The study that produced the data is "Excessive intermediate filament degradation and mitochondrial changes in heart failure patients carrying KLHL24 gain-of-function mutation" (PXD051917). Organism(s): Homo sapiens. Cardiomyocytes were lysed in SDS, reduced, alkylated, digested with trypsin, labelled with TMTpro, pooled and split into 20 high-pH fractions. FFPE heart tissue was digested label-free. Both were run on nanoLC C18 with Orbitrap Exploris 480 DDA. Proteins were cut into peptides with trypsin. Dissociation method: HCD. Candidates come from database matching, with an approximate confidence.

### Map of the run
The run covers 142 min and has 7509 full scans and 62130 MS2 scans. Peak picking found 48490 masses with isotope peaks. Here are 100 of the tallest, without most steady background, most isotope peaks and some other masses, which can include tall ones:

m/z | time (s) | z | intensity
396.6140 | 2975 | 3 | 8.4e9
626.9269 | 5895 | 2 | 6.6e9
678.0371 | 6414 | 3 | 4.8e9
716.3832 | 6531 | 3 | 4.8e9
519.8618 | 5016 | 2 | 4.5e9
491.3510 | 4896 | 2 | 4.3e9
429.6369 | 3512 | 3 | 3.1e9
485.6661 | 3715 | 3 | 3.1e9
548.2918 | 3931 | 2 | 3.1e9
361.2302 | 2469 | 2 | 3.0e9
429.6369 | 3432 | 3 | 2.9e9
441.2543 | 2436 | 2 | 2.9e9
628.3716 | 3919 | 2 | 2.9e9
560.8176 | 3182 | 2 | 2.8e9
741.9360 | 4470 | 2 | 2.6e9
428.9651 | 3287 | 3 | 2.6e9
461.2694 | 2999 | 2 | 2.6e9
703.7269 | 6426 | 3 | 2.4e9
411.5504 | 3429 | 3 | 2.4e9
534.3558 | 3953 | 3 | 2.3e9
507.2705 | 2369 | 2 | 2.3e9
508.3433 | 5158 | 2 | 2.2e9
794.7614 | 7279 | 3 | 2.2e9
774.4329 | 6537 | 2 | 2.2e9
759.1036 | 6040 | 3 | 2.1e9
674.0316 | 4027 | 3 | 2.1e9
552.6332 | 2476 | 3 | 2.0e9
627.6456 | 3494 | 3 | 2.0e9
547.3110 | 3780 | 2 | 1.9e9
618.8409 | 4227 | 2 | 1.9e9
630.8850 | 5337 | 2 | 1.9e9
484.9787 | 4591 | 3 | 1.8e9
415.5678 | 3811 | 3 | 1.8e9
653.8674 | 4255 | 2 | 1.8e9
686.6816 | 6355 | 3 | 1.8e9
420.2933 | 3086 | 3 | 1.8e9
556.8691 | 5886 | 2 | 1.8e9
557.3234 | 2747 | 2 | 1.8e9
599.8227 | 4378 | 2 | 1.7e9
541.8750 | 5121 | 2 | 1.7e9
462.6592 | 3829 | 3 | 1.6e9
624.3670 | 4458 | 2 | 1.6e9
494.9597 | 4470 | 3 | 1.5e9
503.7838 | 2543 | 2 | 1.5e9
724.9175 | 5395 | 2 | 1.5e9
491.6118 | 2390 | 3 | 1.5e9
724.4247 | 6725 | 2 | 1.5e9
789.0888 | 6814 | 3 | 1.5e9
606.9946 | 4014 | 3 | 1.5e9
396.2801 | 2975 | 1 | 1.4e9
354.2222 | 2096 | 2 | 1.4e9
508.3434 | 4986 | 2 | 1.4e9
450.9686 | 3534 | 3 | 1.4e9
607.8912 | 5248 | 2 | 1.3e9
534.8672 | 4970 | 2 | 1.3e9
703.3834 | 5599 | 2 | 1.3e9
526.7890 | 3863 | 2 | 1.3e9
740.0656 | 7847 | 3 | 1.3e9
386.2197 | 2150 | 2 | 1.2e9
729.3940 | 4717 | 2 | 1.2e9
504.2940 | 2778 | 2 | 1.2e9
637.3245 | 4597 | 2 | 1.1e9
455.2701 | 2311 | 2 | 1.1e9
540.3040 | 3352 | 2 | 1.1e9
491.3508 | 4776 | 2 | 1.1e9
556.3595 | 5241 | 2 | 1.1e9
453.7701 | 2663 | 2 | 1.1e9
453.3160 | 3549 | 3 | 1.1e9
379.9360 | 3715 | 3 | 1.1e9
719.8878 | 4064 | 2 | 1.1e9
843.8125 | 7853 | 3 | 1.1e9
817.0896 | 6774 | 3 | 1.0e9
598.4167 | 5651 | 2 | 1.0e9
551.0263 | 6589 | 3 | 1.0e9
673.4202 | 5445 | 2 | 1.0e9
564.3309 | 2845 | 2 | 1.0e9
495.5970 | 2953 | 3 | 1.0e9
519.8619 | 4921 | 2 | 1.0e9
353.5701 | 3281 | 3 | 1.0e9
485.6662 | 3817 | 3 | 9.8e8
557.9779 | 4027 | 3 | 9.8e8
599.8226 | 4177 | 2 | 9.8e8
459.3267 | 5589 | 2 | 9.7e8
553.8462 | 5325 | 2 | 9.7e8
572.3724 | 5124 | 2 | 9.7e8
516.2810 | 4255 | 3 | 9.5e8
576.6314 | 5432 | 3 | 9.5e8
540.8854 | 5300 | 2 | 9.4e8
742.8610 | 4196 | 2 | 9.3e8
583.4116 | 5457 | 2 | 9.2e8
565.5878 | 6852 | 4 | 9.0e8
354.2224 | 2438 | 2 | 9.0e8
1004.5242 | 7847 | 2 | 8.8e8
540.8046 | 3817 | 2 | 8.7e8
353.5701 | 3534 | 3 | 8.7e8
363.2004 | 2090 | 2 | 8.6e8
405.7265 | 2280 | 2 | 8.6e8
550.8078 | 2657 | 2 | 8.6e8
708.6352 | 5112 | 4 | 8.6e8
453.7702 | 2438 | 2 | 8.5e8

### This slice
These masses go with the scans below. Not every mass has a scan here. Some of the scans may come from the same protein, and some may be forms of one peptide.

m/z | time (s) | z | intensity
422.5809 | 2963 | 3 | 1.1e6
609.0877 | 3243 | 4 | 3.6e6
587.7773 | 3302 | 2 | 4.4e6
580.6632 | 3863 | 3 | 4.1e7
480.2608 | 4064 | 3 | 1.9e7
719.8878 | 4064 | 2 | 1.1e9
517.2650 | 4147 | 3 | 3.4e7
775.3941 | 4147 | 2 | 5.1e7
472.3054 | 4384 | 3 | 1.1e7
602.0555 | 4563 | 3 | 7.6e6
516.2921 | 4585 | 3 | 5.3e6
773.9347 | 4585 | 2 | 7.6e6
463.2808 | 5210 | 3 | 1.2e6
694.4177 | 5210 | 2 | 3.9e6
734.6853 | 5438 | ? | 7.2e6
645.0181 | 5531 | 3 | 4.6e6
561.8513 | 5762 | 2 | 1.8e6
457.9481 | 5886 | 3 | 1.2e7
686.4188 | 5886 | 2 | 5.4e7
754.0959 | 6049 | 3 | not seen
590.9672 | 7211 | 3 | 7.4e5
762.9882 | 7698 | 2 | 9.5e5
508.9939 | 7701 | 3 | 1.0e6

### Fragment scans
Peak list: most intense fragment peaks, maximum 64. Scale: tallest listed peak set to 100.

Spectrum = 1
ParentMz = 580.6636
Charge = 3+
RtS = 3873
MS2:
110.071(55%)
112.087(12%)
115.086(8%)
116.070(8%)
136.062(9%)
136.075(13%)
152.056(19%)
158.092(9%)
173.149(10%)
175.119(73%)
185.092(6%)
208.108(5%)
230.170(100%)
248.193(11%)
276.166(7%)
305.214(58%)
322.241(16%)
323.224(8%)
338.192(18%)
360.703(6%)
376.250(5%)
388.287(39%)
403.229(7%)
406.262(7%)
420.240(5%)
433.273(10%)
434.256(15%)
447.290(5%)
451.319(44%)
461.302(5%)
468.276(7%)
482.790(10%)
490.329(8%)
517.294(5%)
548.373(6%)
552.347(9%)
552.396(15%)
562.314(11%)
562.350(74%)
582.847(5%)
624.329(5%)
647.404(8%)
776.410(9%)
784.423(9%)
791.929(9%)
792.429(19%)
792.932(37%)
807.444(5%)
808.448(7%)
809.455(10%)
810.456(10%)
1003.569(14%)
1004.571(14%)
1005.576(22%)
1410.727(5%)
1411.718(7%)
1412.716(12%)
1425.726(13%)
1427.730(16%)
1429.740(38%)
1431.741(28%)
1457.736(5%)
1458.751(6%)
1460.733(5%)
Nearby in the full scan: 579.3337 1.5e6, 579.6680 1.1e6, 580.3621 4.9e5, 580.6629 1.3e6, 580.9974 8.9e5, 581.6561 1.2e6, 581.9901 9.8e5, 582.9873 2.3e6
Likeliest peptide: [+304.2071]-EQVDK[+304.2071]ELDR
Estimated confidence: 90%
Assigned peaks: 175.119 (y1) | 305.214 (cleaved tag) | 434.256 (b1) | 112.087 (immonium R-17) | 562.314 (b2) | 482.790 (y5^2) | 158.092 (y1-17) | 776.410 (b4) | 403.229 (y3) | 406.262 (a1)

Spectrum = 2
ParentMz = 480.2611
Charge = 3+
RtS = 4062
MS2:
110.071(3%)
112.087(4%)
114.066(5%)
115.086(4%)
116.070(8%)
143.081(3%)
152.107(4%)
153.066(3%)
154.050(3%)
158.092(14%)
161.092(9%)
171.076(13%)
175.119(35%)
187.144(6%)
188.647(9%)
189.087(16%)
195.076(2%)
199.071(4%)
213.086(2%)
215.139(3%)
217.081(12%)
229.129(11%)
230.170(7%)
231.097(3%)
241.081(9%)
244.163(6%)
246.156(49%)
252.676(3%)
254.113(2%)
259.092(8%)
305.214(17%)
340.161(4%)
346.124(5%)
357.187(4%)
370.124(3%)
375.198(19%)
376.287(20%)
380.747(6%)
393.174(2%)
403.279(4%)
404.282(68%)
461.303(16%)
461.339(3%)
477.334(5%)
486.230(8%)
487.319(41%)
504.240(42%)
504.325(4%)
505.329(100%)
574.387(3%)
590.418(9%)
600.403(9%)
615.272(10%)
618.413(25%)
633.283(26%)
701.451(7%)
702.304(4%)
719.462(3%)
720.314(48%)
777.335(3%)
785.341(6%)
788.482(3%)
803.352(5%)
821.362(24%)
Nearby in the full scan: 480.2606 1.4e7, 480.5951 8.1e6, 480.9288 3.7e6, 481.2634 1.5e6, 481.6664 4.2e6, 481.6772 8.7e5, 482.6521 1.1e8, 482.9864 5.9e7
Likeliest peptide: [+304.2071]-VTLTSEEEAR
Estimated confidence: 99%
Assigned peaks: 505.329 (b2) | 404.282 (b1) | 246.156 (y2) | 720.314 (y6) | 504.240 (y4) | 487.319 (b2-18) | 175.119 (y1) | 633.283 (y5) | 618.413 (b3) | 821.362 (y7) | 376.287 (a1) | 375.198 (y3) | 305.214 (cleaved tag) | 189.087 (int(TS)) | 158.092 (y1-17) | 171.076 (int(TS-18)) | 217.081 (int(SE)) | 229.129 (y2-17) | 615.272 (y5-18) | 590.418 (a3) | 600.403 (b3-18) | 241.081 (int(EE-18)) | 161.092 (int(TS-28)) | 259.092 (int(EE)) | 486.230 (y4-18) | 701.451 (b4-18) | 187.144 (int(TL-28)) | 477.334 (a2) | 346.124 (int(SEE)) | 803.352 (y7-18) | 702.304 (y6-18) | 112.087 (immonium R-17) | 357.187 (y3-18) | 199.071 (int(SE-18)) | 719.462 (b4) | 231.097 (int(EE-28)) | 788.482 (b5-18) | 215.139 (int(TL))

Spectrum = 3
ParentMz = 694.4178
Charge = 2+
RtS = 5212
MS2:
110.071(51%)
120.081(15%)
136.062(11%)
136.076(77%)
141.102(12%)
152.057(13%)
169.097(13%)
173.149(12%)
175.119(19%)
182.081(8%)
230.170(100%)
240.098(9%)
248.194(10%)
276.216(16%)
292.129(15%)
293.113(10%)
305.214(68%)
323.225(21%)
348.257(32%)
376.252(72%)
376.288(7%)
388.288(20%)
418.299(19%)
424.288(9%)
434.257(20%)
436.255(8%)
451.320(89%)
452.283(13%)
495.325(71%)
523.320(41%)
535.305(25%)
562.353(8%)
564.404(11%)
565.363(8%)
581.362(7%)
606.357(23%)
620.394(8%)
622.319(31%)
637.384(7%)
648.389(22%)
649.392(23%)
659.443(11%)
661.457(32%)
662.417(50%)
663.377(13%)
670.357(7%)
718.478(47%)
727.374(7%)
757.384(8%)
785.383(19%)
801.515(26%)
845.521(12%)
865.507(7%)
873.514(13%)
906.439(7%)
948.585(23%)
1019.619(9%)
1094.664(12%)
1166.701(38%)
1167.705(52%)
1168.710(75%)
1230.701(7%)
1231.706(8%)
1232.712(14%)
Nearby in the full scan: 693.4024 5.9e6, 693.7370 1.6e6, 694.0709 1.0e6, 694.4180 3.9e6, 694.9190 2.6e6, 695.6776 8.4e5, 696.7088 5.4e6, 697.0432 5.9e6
Likeliest peptide: [+304.2071]-AFM[+15.9949]GPLK[+304.2071]
Estimated confidence: 99%
Assigned peaks: 451.320 (y1) | 376.252 (b1) | 495.325 (a2) | 305.214 (cleaved tag) | 662.417 (p-64^2) | 718.478 (y4) | 523.320 (b2) | 661.457 (y3) | 348.257 (a1) | 801.515 (y5-64) | 948.585 (y6-64) | 606.357 (b3-64) | 120.081 (immonium F) | 873.514 (b6-64) | 663.377 (b4-64) | 564.404 (y2) | 865.507 (y5) | 670.357 (b3) | 727.374 (b4)

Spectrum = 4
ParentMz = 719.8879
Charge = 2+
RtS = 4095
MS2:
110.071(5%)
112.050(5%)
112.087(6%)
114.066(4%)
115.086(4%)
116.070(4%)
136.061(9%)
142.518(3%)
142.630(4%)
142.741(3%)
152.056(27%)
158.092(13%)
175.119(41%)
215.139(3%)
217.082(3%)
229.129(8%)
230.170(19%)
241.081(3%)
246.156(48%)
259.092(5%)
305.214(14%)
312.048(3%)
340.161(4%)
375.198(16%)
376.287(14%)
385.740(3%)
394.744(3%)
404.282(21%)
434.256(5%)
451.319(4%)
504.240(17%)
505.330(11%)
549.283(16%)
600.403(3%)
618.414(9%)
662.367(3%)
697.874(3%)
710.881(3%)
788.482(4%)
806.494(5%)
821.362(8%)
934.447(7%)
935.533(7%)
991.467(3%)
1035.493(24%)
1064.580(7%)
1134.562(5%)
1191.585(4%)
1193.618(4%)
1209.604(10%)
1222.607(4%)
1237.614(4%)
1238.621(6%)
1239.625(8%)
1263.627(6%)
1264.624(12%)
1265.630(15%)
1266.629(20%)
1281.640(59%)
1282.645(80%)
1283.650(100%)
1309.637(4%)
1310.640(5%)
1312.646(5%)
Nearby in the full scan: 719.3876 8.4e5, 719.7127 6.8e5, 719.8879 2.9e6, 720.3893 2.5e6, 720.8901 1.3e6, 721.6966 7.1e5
The same neutral mass as scan 2, at another charge. The peaks in common include that scan's b1, b2, b3, y1, y2, y3, y4 and y7.
Likeliest peptide: [+304.2071]-VTLTSEEEAR
Estimated confidence: 99%
Assigned peaks: 246.156 (y2) | 175.119 (y1) | 1035.493 (y9) | 404.282 (b1) | 504.240 (y4) | 375.198 (y3) | 305.214 (cleaved tag) | 376.287 (a1) | 158.092 (y1-17) | 505.330 (b2) | 618.414 (b3) | 229.129 (y2-17) | 821.362 (y7) | 934.447 (y8) | 935.533 (b6) | 1064.580 (b7) | 112.087 (immonium R-17) | 806.494 (b5) | 788.482 (b5-18) | 1193.618 (b8) | 600.403 (b3-18) | 710.881 (p-18^2)

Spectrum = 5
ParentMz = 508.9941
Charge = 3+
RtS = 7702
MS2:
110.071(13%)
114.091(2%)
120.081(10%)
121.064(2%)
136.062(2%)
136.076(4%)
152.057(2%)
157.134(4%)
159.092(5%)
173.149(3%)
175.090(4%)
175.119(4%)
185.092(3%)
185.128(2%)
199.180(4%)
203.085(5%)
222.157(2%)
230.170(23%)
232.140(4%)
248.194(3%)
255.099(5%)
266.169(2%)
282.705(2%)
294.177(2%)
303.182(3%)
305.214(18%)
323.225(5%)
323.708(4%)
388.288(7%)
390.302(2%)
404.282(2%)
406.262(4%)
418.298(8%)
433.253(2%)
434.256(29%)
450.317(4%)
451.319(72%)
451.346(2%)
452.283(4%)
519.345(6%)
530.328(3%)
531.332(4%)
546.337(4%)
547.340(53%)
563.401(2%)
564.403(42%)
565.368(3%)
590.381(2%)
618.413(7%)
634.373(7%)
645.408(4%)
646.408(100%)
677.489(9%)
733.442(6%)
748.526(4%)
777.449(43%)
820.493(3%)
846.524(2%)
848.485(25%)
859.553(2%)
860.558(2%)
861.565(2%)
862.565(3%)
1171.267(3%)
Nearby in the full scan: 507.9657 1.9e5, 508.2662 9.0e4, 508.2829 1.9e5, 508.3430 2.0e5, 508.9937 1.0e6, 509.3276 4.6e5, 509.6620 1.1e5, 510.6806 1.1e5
Likeliest peptide: [+304.2071]-ELVMALLK[+304.2071]
Estimated confidence: 99%
Assigned peaks: 646.408 (b3) | 451.319 (y1) | 547.340 (b2) | 777.449 (b4) | 564.403 (y2) | 434.256 (b1) | 848.485 (b5) | 305.214 (cleaved tag) | 677.489 (y3) | 618.413 (a3) | 519.345 (a2) | 203.085 (int(MA)) | 175.090 (int(MA-28)) | 406.262 (a1) | 157.134 (int(AL-28)) | 748.526 (y4) | 820.493 (a5) | 185.128 (int(AL)) | 282.705 (y2^2)

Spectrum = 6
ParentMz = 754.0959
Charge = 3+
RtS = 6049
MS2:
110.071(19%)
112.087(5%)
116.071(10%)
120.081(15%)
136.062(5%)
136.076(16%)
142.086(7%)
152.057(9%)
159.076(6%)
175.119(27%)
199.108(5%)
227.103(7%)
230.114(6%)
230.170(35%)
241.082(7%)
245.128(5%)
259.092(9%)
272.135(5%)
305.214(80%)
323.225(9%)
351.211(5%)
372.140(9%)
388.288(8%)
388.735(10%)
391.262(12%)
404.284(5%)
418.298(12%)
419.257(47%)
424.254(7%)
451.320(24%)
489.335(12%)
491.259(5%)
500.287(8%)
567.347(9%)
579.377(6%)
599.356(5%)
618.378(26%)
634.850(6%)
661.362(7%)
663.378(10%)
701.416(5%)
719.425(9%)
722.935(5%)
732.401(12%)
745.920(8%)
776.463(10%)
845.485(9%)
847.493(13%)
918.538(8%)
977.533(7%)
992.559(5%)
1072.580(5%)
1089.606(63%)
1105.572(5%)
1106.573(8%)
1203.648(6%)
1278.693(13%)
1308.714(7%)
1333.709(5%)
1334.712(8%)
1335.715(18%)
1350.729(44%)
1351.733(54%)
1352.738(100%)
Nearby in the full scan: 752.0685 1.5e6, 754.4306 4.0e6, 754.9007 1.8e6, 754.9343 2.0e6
Likeliest peptide: none found
Seems to contain ions of: [+304.2071]-NPFLAAVTTNR [z=2] - 175.119 (y1) | 491.259 (y4) | 661.362 (y6) | 663.378 (b3) | 732.401 (y7) | 776.463 (b4) | 845.485 (y8) | 918.538 (b6) | 992.559 (y9) | 1089.606 (y10)

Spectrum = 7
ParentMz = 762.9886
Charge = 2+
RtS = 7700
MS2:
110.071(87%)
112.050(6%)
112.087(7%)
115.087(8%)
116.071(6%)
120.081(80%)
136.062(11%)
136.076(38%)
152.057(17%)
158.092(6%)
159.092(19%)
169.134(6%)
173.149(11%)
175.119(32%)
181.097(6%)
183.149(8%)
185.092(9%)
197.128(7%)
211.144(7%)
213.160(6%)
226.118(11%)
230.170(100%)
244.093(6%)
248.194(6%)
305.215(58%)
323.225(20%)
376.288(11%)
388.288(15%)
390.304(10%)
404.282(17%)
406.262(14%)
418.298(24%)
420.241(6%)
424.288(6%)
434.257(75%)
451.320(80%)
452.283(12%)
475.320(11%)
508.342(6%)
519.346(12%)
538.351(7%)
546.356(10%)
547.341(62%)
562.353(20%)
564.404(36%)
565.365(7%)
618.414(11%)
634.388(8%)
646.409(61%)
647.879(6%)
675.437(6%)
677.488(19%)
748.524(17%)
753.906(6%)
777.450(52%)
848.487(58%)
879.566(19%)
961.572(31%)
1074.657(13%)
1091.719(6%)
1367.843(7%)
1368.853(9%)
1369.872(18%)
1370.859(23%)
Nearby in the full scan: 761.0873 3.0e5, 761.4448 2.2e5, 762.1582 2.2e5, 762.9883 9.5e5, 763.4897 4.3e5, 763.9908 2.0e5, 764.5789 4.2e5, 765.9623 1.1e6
Same neutral mass as scan 5, at another charge and at about the same time. The peaks in common include scan 5's b2, b3, b4, b5, y1, y2, y3 and y4.
Likeliest peptide: [+304.2071]-ELVMALLK[+304.2071]
Estimated confidence: 99%
Assigned peaks: 451.320 (y1) | 434.257 (b1) | 547.341 (b2) | 646.409 (b3) | 848.487 (b5) | 305.215 (cleaved tag) | 777.450 (b4) | 564.404 (y2) | 961.572 (b6) | 677.488 (y3) | 879.566 (y5) | 748.524 (y4) | 406.262 (a1) | 1074.657 (b7) | 519.346 (a2) | 618.414 (a3) | 1091.719 (y7) | 213.160 (int(LV))

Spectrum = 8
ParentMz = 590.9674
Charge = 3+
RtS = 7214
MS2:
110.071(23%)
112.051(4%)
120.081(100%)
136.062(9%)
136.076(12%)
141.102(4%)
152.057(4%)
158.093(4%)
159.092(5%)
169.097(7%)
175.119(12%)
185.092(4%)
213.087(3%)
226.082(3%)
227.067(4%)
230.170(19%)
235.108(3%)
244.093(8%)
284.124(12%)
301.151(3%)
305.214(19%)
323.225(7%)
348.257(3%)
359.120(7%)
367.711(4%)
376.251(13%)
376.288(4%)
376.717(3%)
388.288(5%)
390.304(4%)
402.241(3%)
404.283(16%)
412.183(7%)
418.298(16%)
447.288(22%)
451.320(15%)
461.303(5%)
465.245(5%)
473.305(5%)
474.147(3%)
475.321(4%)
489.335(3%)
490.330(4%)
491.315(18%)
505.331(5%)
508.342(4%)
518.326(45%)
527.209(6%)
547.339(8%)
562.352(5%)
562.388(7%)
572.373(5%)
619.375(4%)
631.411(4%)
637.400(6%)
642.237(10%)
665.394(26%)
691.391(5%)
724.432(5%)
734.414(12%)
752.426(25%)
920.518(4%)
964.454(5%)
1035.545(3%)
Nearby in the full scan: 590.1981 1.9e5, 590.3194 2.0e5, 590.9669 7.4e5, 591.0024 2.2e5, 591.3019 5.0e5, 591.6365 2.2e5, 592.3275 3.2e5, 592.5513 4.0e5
Likeliest peptide: [+304.2071]-AAAFSPADQDDFVI
Estimated confidence: 99%
Assigned peaks: 120.081 (immonium F) | 518.326 (b3) | 665.394 (b4) | 752.426 (b5) | 447.288 (b2) | 305.214 (cleaved tag) | 376.251 (b1) | 284.124 (int(PAD)) | 734.414 (b5-18) | 642.237 (int(PADQDD)) | 244.093 (int(DQ)) | 169.097 (int(PA)) | 359.120 (int(DQD)) | 412.183 (int(PADQ)) | 527.209 (int(PADQD)) | 637.400 (a4) | 724.432 (a5) | 490.330 (a3) | 141.102 (int(PA-28)) | 920.518 (b7) | 185.092 (int(SP)) | 1035.545 (b8) | 474.147 (int(DQDD)) | 348.257 (a1) | 235.108 (int(FS))

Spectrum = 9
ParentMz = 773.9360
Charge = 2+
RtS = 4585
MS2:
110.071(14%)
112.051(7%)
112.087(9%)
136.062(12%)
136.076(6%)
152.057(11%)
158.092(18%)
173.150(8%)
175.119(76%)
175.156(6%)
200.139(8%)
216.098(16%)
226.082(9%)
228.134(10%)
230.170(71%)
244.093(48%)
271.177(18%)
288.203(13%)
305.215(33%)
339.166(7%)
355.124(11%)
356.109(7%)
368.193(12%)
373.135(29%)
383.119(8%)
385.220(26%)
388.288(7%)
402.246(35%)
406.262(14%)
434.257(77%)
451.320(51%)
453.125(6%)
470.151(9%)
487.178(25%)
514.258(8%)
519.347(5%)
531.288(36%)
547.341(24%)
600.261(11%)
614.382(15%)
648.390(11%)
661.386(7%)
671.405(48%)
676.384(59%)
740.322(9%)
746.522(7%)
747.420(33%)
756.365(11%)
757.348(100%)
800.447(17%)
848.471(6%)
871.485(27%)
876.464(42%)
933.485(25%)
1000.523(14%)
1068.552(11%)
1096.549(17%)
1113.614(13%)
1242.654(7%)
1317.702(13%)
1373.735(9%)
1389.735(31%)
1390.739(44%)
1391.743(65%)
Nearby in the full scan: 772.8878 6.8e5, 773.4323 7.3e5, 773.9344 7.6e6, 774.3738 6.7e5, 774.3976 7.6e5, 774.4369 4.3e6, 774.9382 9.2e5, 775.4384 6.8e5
Likeliest peptide: [+304.2071]-ELEAEGYK[+304.2071]
Estimated confidence: 99%
Assigned peaks: 434.257 (b1) | 676.384 (b3) | 451.320 (y1) | 671.405 (y3) | 876.464 (b5) | 305.215 (cleaved tag) | 747.420 (b4) | 871.485 (y5) | 933.485 (b6) | 547.341 (b2) | 800.447 (y4) | 1096.549 (b7) | 614.382 (y2) | 406.262 (a1) | 1000.523 (y6) | 1113.614 (y7) | 1068.552 (a7) | 648.390 (a3) | 848.471 (a5) | 136.076 (immonium Y) | 519.347 (a2)

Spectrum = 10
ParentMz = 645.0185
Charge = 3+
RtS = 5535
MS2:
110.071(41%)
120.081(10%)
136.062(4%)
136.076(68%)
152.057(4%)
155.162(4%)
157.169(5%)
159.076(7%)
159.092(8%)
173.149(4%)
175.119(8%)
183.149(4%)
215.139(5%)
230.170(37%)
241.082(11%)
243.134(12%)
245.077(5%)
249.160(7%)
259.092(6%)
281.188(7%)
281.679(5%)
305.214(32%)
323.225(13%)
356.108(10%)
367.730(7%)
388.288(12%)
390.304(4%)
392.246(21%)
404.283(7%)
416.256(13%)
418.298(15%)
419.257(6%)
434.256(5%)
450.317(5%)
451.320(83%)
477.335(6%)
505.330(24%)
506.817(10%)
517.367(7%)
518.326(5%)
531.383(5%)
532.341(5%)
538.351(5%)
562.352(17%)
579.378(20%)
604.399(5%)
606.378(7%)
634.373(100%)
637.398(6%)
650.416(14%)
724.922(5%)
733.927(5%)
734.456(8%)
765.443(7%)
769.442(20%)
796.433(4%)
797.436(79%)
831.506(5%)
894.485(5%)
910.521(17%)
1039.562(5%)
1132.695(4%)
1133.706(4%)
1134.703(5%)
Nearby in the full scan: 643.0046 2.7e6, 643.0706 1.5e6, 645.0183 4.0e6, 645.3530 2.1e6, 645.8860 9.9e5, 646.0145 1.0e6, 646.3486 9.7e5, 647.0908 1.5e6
Likeliest peptide: [+304.2071]-SIEYLEEDAQK[+304.2071]
Estimated confidence: 99%
Assigned peaks: 634.373 (b3) | 451.320 (y1) | 797.436 (b4) | 136.076 (immonium Y) | 305.214 (cleaved tag) | 505.330 (b2) | 392.246 (b1) | 579.378 (y2) | 769.442 (a4) | 562.352 (y2-17) | 910.521 (b5) | 650.416 (y3) | 243.134 (int(IE)) | 241.082 (int(EE-18)) | 606.378 (a3) | 765.443 (y4) | 477.335 (a2) | 259.092 (int(EE)) | 1039.562 (b6) | 245.077 (int(ED)) | 215.139 (int(IE-28)) | 281.679 (y2-17^2) | 894.485 (y5)

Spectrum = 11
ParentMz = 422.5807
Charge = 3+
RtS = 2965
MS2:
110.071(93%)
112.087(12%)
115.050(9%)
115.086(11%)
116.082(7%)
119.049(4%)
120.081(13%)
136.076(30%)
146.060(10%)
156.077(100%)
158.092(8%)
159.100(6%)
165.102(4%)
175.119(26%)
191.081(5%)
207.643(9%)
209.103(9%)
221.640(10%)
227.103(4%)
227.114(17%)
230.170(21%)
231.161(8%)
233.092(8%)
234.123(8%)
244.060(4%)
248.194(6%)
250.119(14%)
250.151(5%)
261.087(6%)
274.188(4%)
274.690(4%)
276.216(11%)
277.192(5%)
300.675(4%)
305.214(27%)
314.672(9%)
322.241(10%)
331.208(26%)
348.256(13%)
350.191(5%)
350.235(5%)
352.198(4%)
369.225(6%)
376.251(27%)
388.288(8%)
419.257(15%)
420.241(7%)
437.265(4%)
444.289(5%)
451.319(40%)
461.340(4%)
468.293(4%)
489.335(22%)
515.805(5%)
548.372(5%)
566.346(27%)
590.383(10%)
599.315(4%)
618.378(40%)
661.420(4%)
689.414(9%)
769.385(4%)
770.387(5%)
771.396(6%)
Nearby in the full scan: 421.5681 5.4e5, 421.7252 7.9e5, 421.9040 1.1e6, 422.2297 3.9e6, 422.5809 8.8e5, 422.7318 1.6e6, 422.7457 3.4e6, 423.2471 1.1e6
Likeliest peptide: [+304.2071]-HGEAVVPPR
Estimated confidence: 99%
Assigned peaks: 110.071 (immonium H) | 305.214 (cleaved tag) | 175.119 (y1) | 112.087 (immonium R-17) | 221.640 (b1^2) | 314.672 (b3^2) | 158.092 (y1-17) | 369.225 (y3) | 250.151 (b2^2) | 350.191 (b4^2) | 352.198 (y3-17) | 468.293 (y4)

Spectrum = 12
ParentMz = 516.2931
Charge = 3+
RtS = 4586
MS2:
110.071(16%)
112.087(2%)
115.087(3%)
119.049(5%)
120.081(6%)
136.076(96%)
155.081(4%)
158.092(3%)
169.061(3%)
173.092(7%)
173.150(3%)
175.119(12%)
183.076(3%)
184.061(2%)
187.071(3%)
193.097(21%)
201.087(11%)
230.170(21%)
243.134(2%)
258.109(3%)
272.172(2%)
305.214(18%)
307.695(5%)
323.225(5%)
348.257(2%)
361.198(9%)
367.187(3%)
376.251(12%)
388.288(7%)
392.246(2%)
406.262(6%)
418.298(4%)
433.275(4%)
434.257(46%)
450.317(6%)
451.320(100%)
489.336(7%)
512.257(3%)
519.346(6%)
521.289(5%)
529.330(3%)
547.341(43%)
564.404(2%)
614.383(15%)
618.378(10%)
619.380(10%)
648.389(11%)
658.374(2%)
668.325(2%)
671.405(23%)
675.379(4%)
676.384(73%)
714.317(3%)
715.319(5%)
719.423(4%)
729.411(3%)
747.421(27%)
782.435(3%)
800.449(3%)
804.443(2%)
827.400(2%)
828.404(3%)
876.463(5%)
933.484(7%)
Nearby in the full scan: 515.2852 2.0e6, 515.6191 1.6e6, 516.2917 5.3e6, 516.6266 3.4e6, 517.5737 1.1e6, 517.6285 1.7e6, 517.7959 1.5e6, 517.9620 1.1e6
Same neutral mass as scan 9, at another charge and at about the same time. The peaks in common include scan 9's b3, b4, b5, b6, y1, y2, y3 and y4.
Likeliest peptide: [+304.2071]-ELEAEGYK[+304.2071]
Estimated confidence: 99%
Assigned peaks: 451.320 (y1) | 136.076 (immonium Y) | 676.384 (b3) | 434.257 (b1) | 547.341 (b2) | 747.421 (b4) | 671.405 (y3) | 305.214 (cleaved tag) | 614.383 (y2) | 648.389 (a3) | 201.087 (int(EA)) | 933.484 (b6) | 173.092 (int(EA-28)) | 406.262 (a1) | 519.346 (a2) | 307.695 (y2^2) | 876.463 (b5) | 719.423 (a4) | 187.071 (int(EG)) | 800.449 (y4) | 183.076 (int(EA-18)) | 169.061 (int(EG-18)) | 782.435 (y4-18) | 529.330 (b2-18) | 729.411 (b4-18) | 258.109 (int(AEG)) | 243.134 (int(LE)) | 658.374 (b3-18)
Probably mixed in: [+304.2071]-AIEVLSDEHAR [z=3] - 175.119 (y1) | 489.336 (b2) | 512.257 (y4) | 618.378 (b3) | 714.317 (y6) | 827.400 (y7)

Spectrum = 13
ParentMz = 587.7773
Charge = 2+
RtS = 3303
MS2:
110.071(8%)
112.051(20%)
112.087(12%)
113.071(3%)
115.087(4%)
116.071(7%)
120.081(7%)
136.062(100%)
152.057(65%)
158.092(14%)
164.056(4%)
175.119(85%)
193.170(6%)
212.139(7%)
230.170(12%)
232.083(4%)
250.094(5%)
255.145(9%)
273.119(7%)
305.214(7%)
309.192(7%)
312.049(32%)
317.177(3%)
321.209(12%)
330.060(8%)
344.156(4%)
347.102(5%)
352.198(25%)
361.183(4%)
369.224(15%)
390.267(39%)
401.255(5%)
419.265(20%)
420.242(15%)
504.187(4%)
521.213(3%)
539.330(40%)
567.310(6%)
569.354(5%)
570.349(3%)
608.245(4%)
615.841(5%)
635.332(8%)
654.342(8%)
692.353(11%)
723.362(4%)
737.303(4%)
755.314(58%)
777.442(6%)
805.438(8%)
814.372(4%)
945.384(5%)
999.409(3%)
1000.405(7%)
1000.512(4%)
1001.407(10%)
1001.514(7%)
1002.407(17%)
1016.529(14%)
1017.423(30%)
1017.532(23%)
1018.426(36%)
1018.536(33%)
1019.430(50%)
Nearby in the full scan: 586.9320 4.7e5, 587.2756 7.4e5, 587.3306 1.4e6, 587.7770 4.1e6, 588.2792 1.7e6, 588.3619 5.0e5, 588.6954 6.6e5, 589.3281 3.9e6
Likeliest peptide: [+304.2071]-DFSC[+57.0215]ADR
Estimated confidence: 99%
Assigned peaks: 175.119 (y1) | 755.314 (y6) | 420.242 (b1) | 158.092 (y1-17) | 112.087 (immonium R-17) | 654.342 (b3) | 120.081 (immonium F) | 305.214 (cleaved tag) | 273.119 (y2-17) | 567.310 (b2) | 347.102 (int(C[+57.0215]AD)) | 814.372 (b4) | 361.183 (y3) | 504.187 (y4-17) | 737.303 (y6-18) | 608.245 (y5) | 344.156 (y3-17) | 521.213 (y4)
Probably mixed in: [+304.2071]-SQDGLPPR [z=2] - 369.224 (y3) | 539.330 (y5) | 635.332 (b3) | 692.353 (b4) | 805.438 (b5)

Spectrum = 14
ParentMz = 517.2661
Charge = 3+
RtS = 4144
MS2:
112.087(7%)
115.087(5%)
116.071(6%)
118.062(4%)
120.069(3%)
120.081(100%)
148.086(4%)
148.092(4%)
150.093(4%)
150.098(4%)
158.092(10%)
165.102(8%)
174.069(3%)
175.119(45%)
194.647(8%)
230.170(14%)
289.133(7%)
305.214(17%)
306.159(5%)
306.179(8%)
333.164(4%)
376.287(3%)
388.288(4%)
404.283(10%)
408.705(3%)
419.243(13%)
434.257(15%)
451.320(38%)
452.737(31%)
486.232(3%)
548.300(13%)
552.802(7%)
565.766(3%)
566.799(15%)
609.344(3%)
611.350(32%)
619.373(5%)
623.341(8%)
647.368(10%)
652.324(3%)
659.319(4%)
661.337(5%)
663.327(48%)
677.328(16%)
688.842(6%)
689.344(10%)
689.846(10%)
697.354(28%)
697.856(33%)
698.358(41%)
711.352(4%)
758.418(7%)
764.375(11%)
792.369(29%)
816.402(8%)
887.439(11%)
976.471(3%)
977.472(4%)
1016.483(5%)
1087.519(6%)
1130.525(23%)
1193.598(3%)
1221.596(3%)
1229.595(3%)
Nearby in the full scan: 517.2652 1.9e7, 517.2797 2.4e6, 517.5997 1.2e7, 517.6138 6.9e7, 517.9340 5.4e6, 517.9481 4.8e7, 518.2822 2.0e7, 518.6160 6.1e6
Likeliest peptide: [+304.2071]-ENDEFC[+57.0215]K[+304.2071]
Estimated confidence: 99%
Assigned peaks: 120.081 (immonium F) | 663.327 (b3) | 451.320 (y1) | 611.350 (y2) | 792.369 (b4) | 305.214 (cleaved tag) | 434.257 (b1) | 548.300 (b2) | 764.375 (a4) | 306.179 (y2^2) | 758.418 (y3)

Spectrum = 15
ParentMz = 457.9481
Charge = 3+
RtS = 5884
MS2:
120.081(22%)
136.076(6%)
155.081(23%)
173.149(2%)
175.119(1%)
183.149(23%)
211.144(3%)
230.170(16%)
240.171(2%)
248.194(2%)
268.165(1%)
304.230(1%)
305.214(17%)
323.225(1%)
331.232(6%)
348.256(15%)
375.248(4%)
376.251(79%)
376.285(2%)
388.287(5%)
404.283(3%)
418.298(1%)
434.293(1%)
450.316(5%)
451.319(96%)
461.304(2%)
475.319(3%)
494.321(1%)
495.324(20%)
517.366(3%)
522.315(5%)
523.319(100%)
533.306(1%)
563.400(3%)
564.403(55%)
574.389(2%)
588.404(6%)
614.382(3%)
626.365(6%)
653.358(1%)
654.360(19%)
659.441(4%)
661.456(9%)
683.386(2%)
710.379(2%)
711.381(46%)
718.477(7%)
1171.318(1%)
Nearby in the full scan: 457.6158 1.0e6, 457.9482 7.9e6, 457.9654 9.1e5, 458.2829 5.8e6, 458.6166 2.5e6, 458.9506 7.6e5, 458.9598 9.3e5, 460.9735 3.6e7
Relative to scan 3, the neutral mass is about 16.00 Da lighter. The peaks in common include scan 3's b1, b2, y1, y2, y3 and y4. Shifted by that mass: scan 3's b3 to 654.360, b4 to 711.381.
Likeliest peptide: [+304.2071]-AFMGPLK[+304.2071]
Estimated confidence: 99%
Assigned peaks: 523.319 (b2) | 451.319 (y1) | 376.251 (b1) | 564.403 (y2) | 711.381 (b4) | 155.081 (int(GP)) | 183.149 (int(PL-28)) | 120.081 (immonium F) | 495.324 (a2) | 654.360 (b3) | 305.214 (cleaved tag) | 348.256 (a1) | 661.456 (y3) | 718.477 (y4) | 331.232 (y3^2) | 626.365 (a3) | 211.144 (int(PL)) | 683.386 (a4) | 434.293 (y1-17) | 268.165 (int(GPL))

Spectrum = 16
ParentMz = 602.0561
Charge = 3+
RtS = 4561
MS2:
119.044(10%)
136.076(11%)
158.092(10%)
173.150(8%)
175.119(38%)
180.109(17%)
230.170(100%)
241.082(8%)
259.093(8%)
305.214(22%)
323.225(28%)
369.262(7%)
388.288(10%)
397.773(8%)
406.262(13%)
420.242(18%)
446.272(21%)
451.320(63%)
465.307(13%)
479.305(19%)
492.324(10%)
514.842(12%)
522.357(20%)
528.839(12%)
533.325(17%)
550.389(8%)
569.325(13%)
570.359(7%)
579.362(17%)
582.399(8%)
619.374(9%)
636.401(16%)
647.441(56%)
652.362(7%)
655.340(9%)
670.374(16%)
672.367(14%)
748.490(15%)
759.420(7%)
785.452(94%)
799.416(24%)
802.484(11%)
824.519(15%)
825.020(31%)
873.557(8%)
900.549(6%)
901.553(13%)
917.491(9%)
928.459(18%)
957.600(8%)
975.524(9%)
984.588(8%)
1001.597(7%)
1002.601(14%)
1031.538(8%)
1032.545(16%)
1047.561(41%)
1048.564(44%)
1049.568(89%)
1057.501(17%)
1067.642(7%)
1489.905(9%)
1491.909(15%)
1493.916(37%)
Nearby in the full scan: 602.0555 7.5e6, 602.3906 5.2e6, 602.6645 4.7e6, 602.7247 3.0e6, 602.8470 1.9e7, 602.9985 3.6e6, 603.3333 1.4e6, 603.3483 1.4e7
Likeliest peptide: [+304.2071]-K[+304.2071]GYVTPVK[+304.2071]
Estimated confidence: 99%
Assigned peaks: 451.320 (y1) | 647.441 (y3) | 305.214 (cleaved tag) | 479.305 (b3^2) | 579.362 (b5^2) | 748.490 (y4) | 528.839 (b4^2) | 136.076 (immonium Y) | 619.374 (b6-17^2) | 397.773 (b2^2) | 550.389 (y2) | 957.600 (b3) | 1067.642 (y7) | 570.359 (b5-18^2) | 369.262 (b1^2)
Probably mixed in: [+304.2071]-DLPESALR [z=2] - 175.119 (y1) | 446.272 (y4) | 533.325 (b2) | 672.367 (y6) | 759.420 (b4) | 785.452 (y7) | 917.491 (b6)

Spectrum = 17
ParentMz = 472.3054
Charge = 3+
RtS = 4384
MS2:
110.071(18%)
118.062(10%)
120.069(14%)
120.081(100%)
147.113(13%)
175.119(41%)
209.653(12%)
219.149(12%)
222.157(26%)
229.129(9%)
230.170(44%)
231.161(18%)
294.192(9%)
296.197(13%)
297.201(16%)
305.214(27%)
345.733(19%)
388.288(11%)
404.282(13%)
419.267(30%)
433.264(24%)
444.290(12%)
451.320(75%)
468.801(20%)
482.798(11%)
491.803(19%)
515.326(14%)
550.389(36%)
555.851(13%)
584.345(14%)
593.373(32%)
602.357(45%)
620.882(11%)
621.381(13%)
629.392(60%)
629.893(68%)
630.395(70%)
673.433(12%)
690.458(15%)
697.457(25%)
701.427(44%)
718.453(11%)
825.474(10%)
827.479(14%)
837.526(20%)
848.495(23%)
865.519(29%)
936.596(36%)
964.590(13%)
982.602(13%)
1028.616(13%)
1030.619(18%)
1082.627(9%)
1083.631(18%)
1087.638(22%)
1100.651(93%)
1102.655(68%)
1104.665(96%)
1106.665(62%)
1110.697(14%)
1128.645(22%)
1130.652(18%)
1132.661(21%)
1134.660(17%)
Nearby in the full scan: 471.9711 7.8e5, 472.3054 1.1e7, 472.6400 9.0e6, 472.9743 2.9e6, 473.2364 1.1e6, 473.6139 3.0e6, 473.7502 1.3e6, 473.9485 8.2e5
Likeliest peptide: [+304.2071]-RASVFVK[+304.2071]
Estimated confidence: 98%
Assigned peaks: 120.081 (immonium F) | 451.320 (y1) | 602.357 (b3-17) | 701.427 (b4-17) | 936.596 (a6) | 550.389 (y2) | 865.519 (b5) | 305.214 (cleaved tag) | 697.457 (y3) | 433.264 (b5^2) | 848.495 (b5-17) | 837.526 (a5) | 231.161 (b1^2) | 690.458 (a4) | 515.326 (b2-17) | 964.590 (b6) | 718.453 (b4) | 482.798 (b6^2)

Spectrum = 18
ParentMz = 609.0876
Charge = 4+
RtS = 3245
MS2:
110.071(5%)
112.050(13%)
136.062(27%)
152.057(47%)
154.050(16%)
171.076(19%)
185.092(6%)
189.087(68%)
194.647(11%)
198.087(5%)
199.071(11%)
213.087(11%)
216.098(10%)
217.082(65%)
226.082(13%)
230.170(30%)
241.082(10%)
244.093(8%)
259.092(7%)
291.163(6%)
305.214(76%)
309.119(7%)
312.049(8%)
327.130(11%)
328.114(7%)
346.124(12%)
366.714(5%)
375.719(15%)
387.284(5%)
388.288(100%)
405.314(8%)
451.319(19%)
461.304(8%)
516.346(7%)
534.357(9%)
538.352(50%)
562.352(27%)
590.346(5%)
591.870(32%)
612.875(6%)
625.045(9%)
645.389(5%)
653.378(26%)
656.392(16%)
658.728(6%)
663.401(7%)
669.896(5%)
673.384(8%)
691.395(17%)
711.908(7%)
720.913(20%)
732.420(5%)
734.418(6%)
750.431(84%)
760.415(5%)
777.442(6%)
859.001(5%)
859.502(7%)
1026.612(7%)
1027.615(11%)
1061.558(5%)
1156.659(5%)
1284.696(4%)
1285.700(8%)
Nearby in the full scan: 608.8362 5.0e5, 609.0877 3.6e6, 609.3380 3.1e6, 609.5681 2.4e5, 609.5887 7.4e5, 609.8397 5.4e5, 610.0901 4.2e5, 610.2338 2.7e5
Likeliest peptide: SEENTK[+304.2071]EEK[+304.2071]PDSK[+304.2071]
Estimated confidence: 99%
Assigned peaks: 750.431 (y4) | 305.214 (cleaved tag) | 189.087 (a2) | 217.082 (b2) | 538.352 (y2) | 591.870 (y5^2) | 562.352 (int(K[+304.2071]E)) | 653.378 (y3) | 720.913 (y7^2) | 451.319 (y1) | 691.395 (int(K[+304.2071]EE)) | 656.392 (y6^2) | 375.719 (y4^2) | 226.082 (int(EN-18)) | 346.124 (b3) | 199.071 (b2-18) | 213.087 (int(PD)) | 241.082 (int(EE-18)) | 216.098 (int(NT)) | 625.045 (y8^3) | 534.357 (int(TK[+304.2071])) | 244.093 (int(EN)) | 673.384 (int(K[+304.2071]EE-18)) | 516.346 (int(TK[+304.2071]-18)) | 328.114 (b3-18) | 663.401 (int(TK[+304.2071]E)) | 711.908 (y7-18^2) | 259.092 (int(EE)) | 185.092 (int(PD-28)) | 658.728 (y9^3) | 777.442 (int(ENTK[+304.2071])) | 732.420 (y4-18) | 198.087 (int(NT-18)) | 645.389 (int(K[+304.2071]PD)) | 366.714 (y4-18^2)

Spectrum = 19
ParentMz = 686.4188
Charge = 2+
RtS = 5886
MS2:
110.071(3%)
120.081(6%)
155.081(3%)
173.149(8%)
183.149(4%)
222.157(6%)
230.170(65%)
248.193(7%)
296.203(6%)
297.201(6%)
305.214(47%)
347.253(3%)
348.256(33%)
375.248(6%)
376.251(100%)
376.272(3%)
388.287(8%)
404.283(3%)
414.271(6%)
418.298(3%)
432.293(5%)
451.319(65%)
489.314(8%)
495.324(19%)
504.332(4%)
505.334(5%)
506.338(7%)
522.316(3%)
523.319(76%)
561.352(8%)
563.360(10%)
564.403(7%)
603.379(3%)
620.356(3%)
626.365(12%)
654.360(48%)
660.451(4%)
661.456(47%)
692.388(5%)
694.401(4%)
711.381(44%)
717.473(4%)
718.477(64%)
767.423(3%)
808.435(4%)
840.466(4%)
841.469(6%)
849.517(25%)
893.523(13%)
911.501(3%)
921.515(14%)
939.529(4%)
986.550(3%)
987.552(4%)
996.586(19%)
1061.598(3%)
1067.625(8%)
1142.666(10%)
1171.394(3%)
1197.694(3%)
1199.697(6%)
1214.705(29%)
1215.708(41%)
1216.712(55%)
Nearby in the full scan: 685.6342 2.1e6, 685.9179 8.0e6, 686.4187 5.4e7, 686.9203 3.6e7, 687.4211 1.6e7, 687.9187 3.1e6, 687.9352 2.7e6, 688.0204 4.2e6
Same neutral mass as scan 15, at another charge and at about the same time. The peaks in common include that scan's b1, b2, b3, b4, y1, y2, y3 and y4.
Likeliest peptide: [+304.2071]-AFMGPLK[+304.2071]
Estimated confidence: 99%
Assigned peaks: 376.251 (b1) | 523.319 (b2) | 451.319 (y1) | 718.477 (y4) | 654.360 (b3) | 305.214 (cleaved tag) | 661.456 (y3) | 711.381 (b4) | 348.256 (a1) | 849.517 (y5) | 495.324 (a2) | 996.586 (y6) | 921.515 (b6) | 893.523 (a6) | 626.365 (a3) | 564.403 (y2) | 120.081 (immonium F) | 808.435 (b5) | 155.081 (int(GP))

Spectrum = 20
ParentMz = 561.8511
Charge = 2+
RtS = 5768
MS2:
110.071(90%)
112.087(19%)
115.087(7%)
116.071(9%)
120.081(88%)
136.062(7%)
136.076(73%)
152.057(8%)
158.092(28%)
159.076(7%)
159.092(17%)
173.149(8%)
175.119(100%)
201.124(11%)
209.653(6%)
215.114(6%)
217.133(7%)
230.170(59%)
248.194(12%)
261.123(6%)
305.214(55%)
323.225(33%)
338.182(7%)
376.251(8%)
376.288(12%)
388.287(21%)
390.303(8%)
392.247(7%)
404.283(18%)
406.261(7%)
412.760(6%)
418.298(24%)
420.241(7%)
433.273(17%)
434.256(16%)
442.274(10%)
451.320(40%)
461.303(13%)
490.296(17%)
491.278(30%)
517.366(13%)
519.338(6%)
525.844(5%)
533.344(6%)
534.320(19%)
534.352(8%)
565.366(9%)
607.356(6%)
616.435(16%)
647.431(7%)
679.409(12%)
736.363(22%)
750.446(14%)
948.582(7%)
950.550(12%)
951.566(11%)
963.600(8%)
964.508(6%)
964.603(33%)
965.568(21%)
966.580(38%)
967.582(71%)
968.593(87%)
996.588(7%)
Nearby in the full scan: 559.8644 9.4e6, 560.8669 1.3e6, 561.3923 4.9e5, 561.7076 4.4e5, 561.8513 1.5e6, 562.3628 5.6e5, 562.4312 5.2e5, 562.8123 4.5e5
Likeliest peptide: [+304.2071]-LFNAVVR
Estimated confidence: 95%
Assigned peaks: 175.119 (y1) | 120.081 (immonium F) | 305.214 (cleaved tag) | 158.092 (y1-17) | 418.298 (b1) | 112.087 (immonium R-17) | 750.446 (b4) | 679.409 (b3) | 565.366 (b2) | 390.303 (a1) | 948.582 (b6)

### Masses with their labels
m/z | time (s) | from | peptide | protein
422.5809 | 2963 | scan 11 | [+304.2071]-HGEAVVPPR | EP400
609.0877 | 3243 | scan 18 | SEENTK[+304.2071]EEK[+304.2071]PDSK[+304.2071] | ST13P4 (or a close relative)
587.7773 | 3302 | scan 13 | [+304.2071]-DFSC[+57.0215]ADR | PNKP
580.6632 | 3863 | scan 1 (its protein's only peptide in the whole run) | [+304.2071]-EQVDK[+304.2071]ELDR | PRUNE1 (rests on one peptide)
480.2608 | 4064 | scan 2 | [+304.2071]-VTLTSEEEAR | LDHA
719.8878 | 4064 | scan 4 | [+304.2071]-VTLTSEEEAR | LDHA
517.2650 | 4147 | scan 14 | [+304.2071]-ENDEFC[+57.0215]K[+304.2071] | SORD
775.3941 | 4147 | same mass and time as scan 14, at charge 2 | [+304.2071]-ENDEFC[+57.0215]K[+304.2071] | SORD
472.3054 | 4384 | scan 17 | [+304.2071]-RASVFVK[+304.2071] | ST13P4 (or a close relative)
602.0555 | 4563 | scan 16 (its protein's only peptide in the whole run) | [+304.2071]-K[+304.2071]GYVTPVK[+304.2071] | CTSK (or a close relative) (rests on one peptide)
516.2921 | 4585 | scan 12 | [+304.2071]-ELEAEGYK[+304.2071] | PNKP
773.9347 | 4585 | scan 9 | [+304.2071]-ELEAEGYK[+304.2071] | PNKP
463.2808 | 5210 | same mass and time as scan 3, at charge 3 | [+304.2071]-AFM[+15.9949]GPLK[+304.2071] | RPL3
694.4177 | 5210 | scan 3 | [+304.2071]-AFM[+15.9949]GPLK[+304.2071] | RPL3
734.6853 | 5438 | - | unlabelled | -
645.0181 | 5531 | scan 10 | [+304.2071]-SIEYLEEDAQK[+304.2071] | EP400
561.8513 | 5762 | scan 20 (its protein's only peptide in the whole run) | [+304.2071]-LFNAVVR | BTBD2 (rests on one peptide)
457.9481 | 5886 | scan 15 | [+304.2071]-AFMGPLK[+304.2071] | RPL3
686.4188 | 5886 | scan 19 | [+304.2071]-AFMGPLK[+304.2071] | RPL3
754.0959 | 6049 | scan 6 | unlabelled | -
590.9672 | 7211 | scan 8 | [+304.2071]-AAAFSPADQDDFVI | SH3BP4
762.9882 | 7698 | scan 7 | [+304.2071]-ELVMALLK[+304.2071] | SH3BP4
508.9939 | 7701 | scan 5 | [+304.2071]-ELVMALLK[+304.2071] | SH3BP4

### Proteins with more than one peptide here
- Scans 5, 7 and 8: 2 peptides of SH3 domain-binding protein 4 (SH3BP4, Q9P0V3). These scans cover residues 823-830 and 950-963 of its 963 residues.
- Scans 9, 12 and 13: 2 peptides of Bifunctional polynucleotide phosphatase/kinase (PNKP, Q96T60). These scans cover residues 205-212 and 305-311 of its 521 residues.
- Scans 10 and 11: 2 peptides of E1A-binding protein p400 (EP400, Q96L91). These scans cover residues 2109-2119 and 2307-2315 of its 3159 residues.
- Scans 17 and 18: 2 peptides of Putative protein FAM10A4 (ST13P4, Q8IZP2). These scans cover residues 48-60 and 150-156 of its 240 residues. Each could also come from a close relative.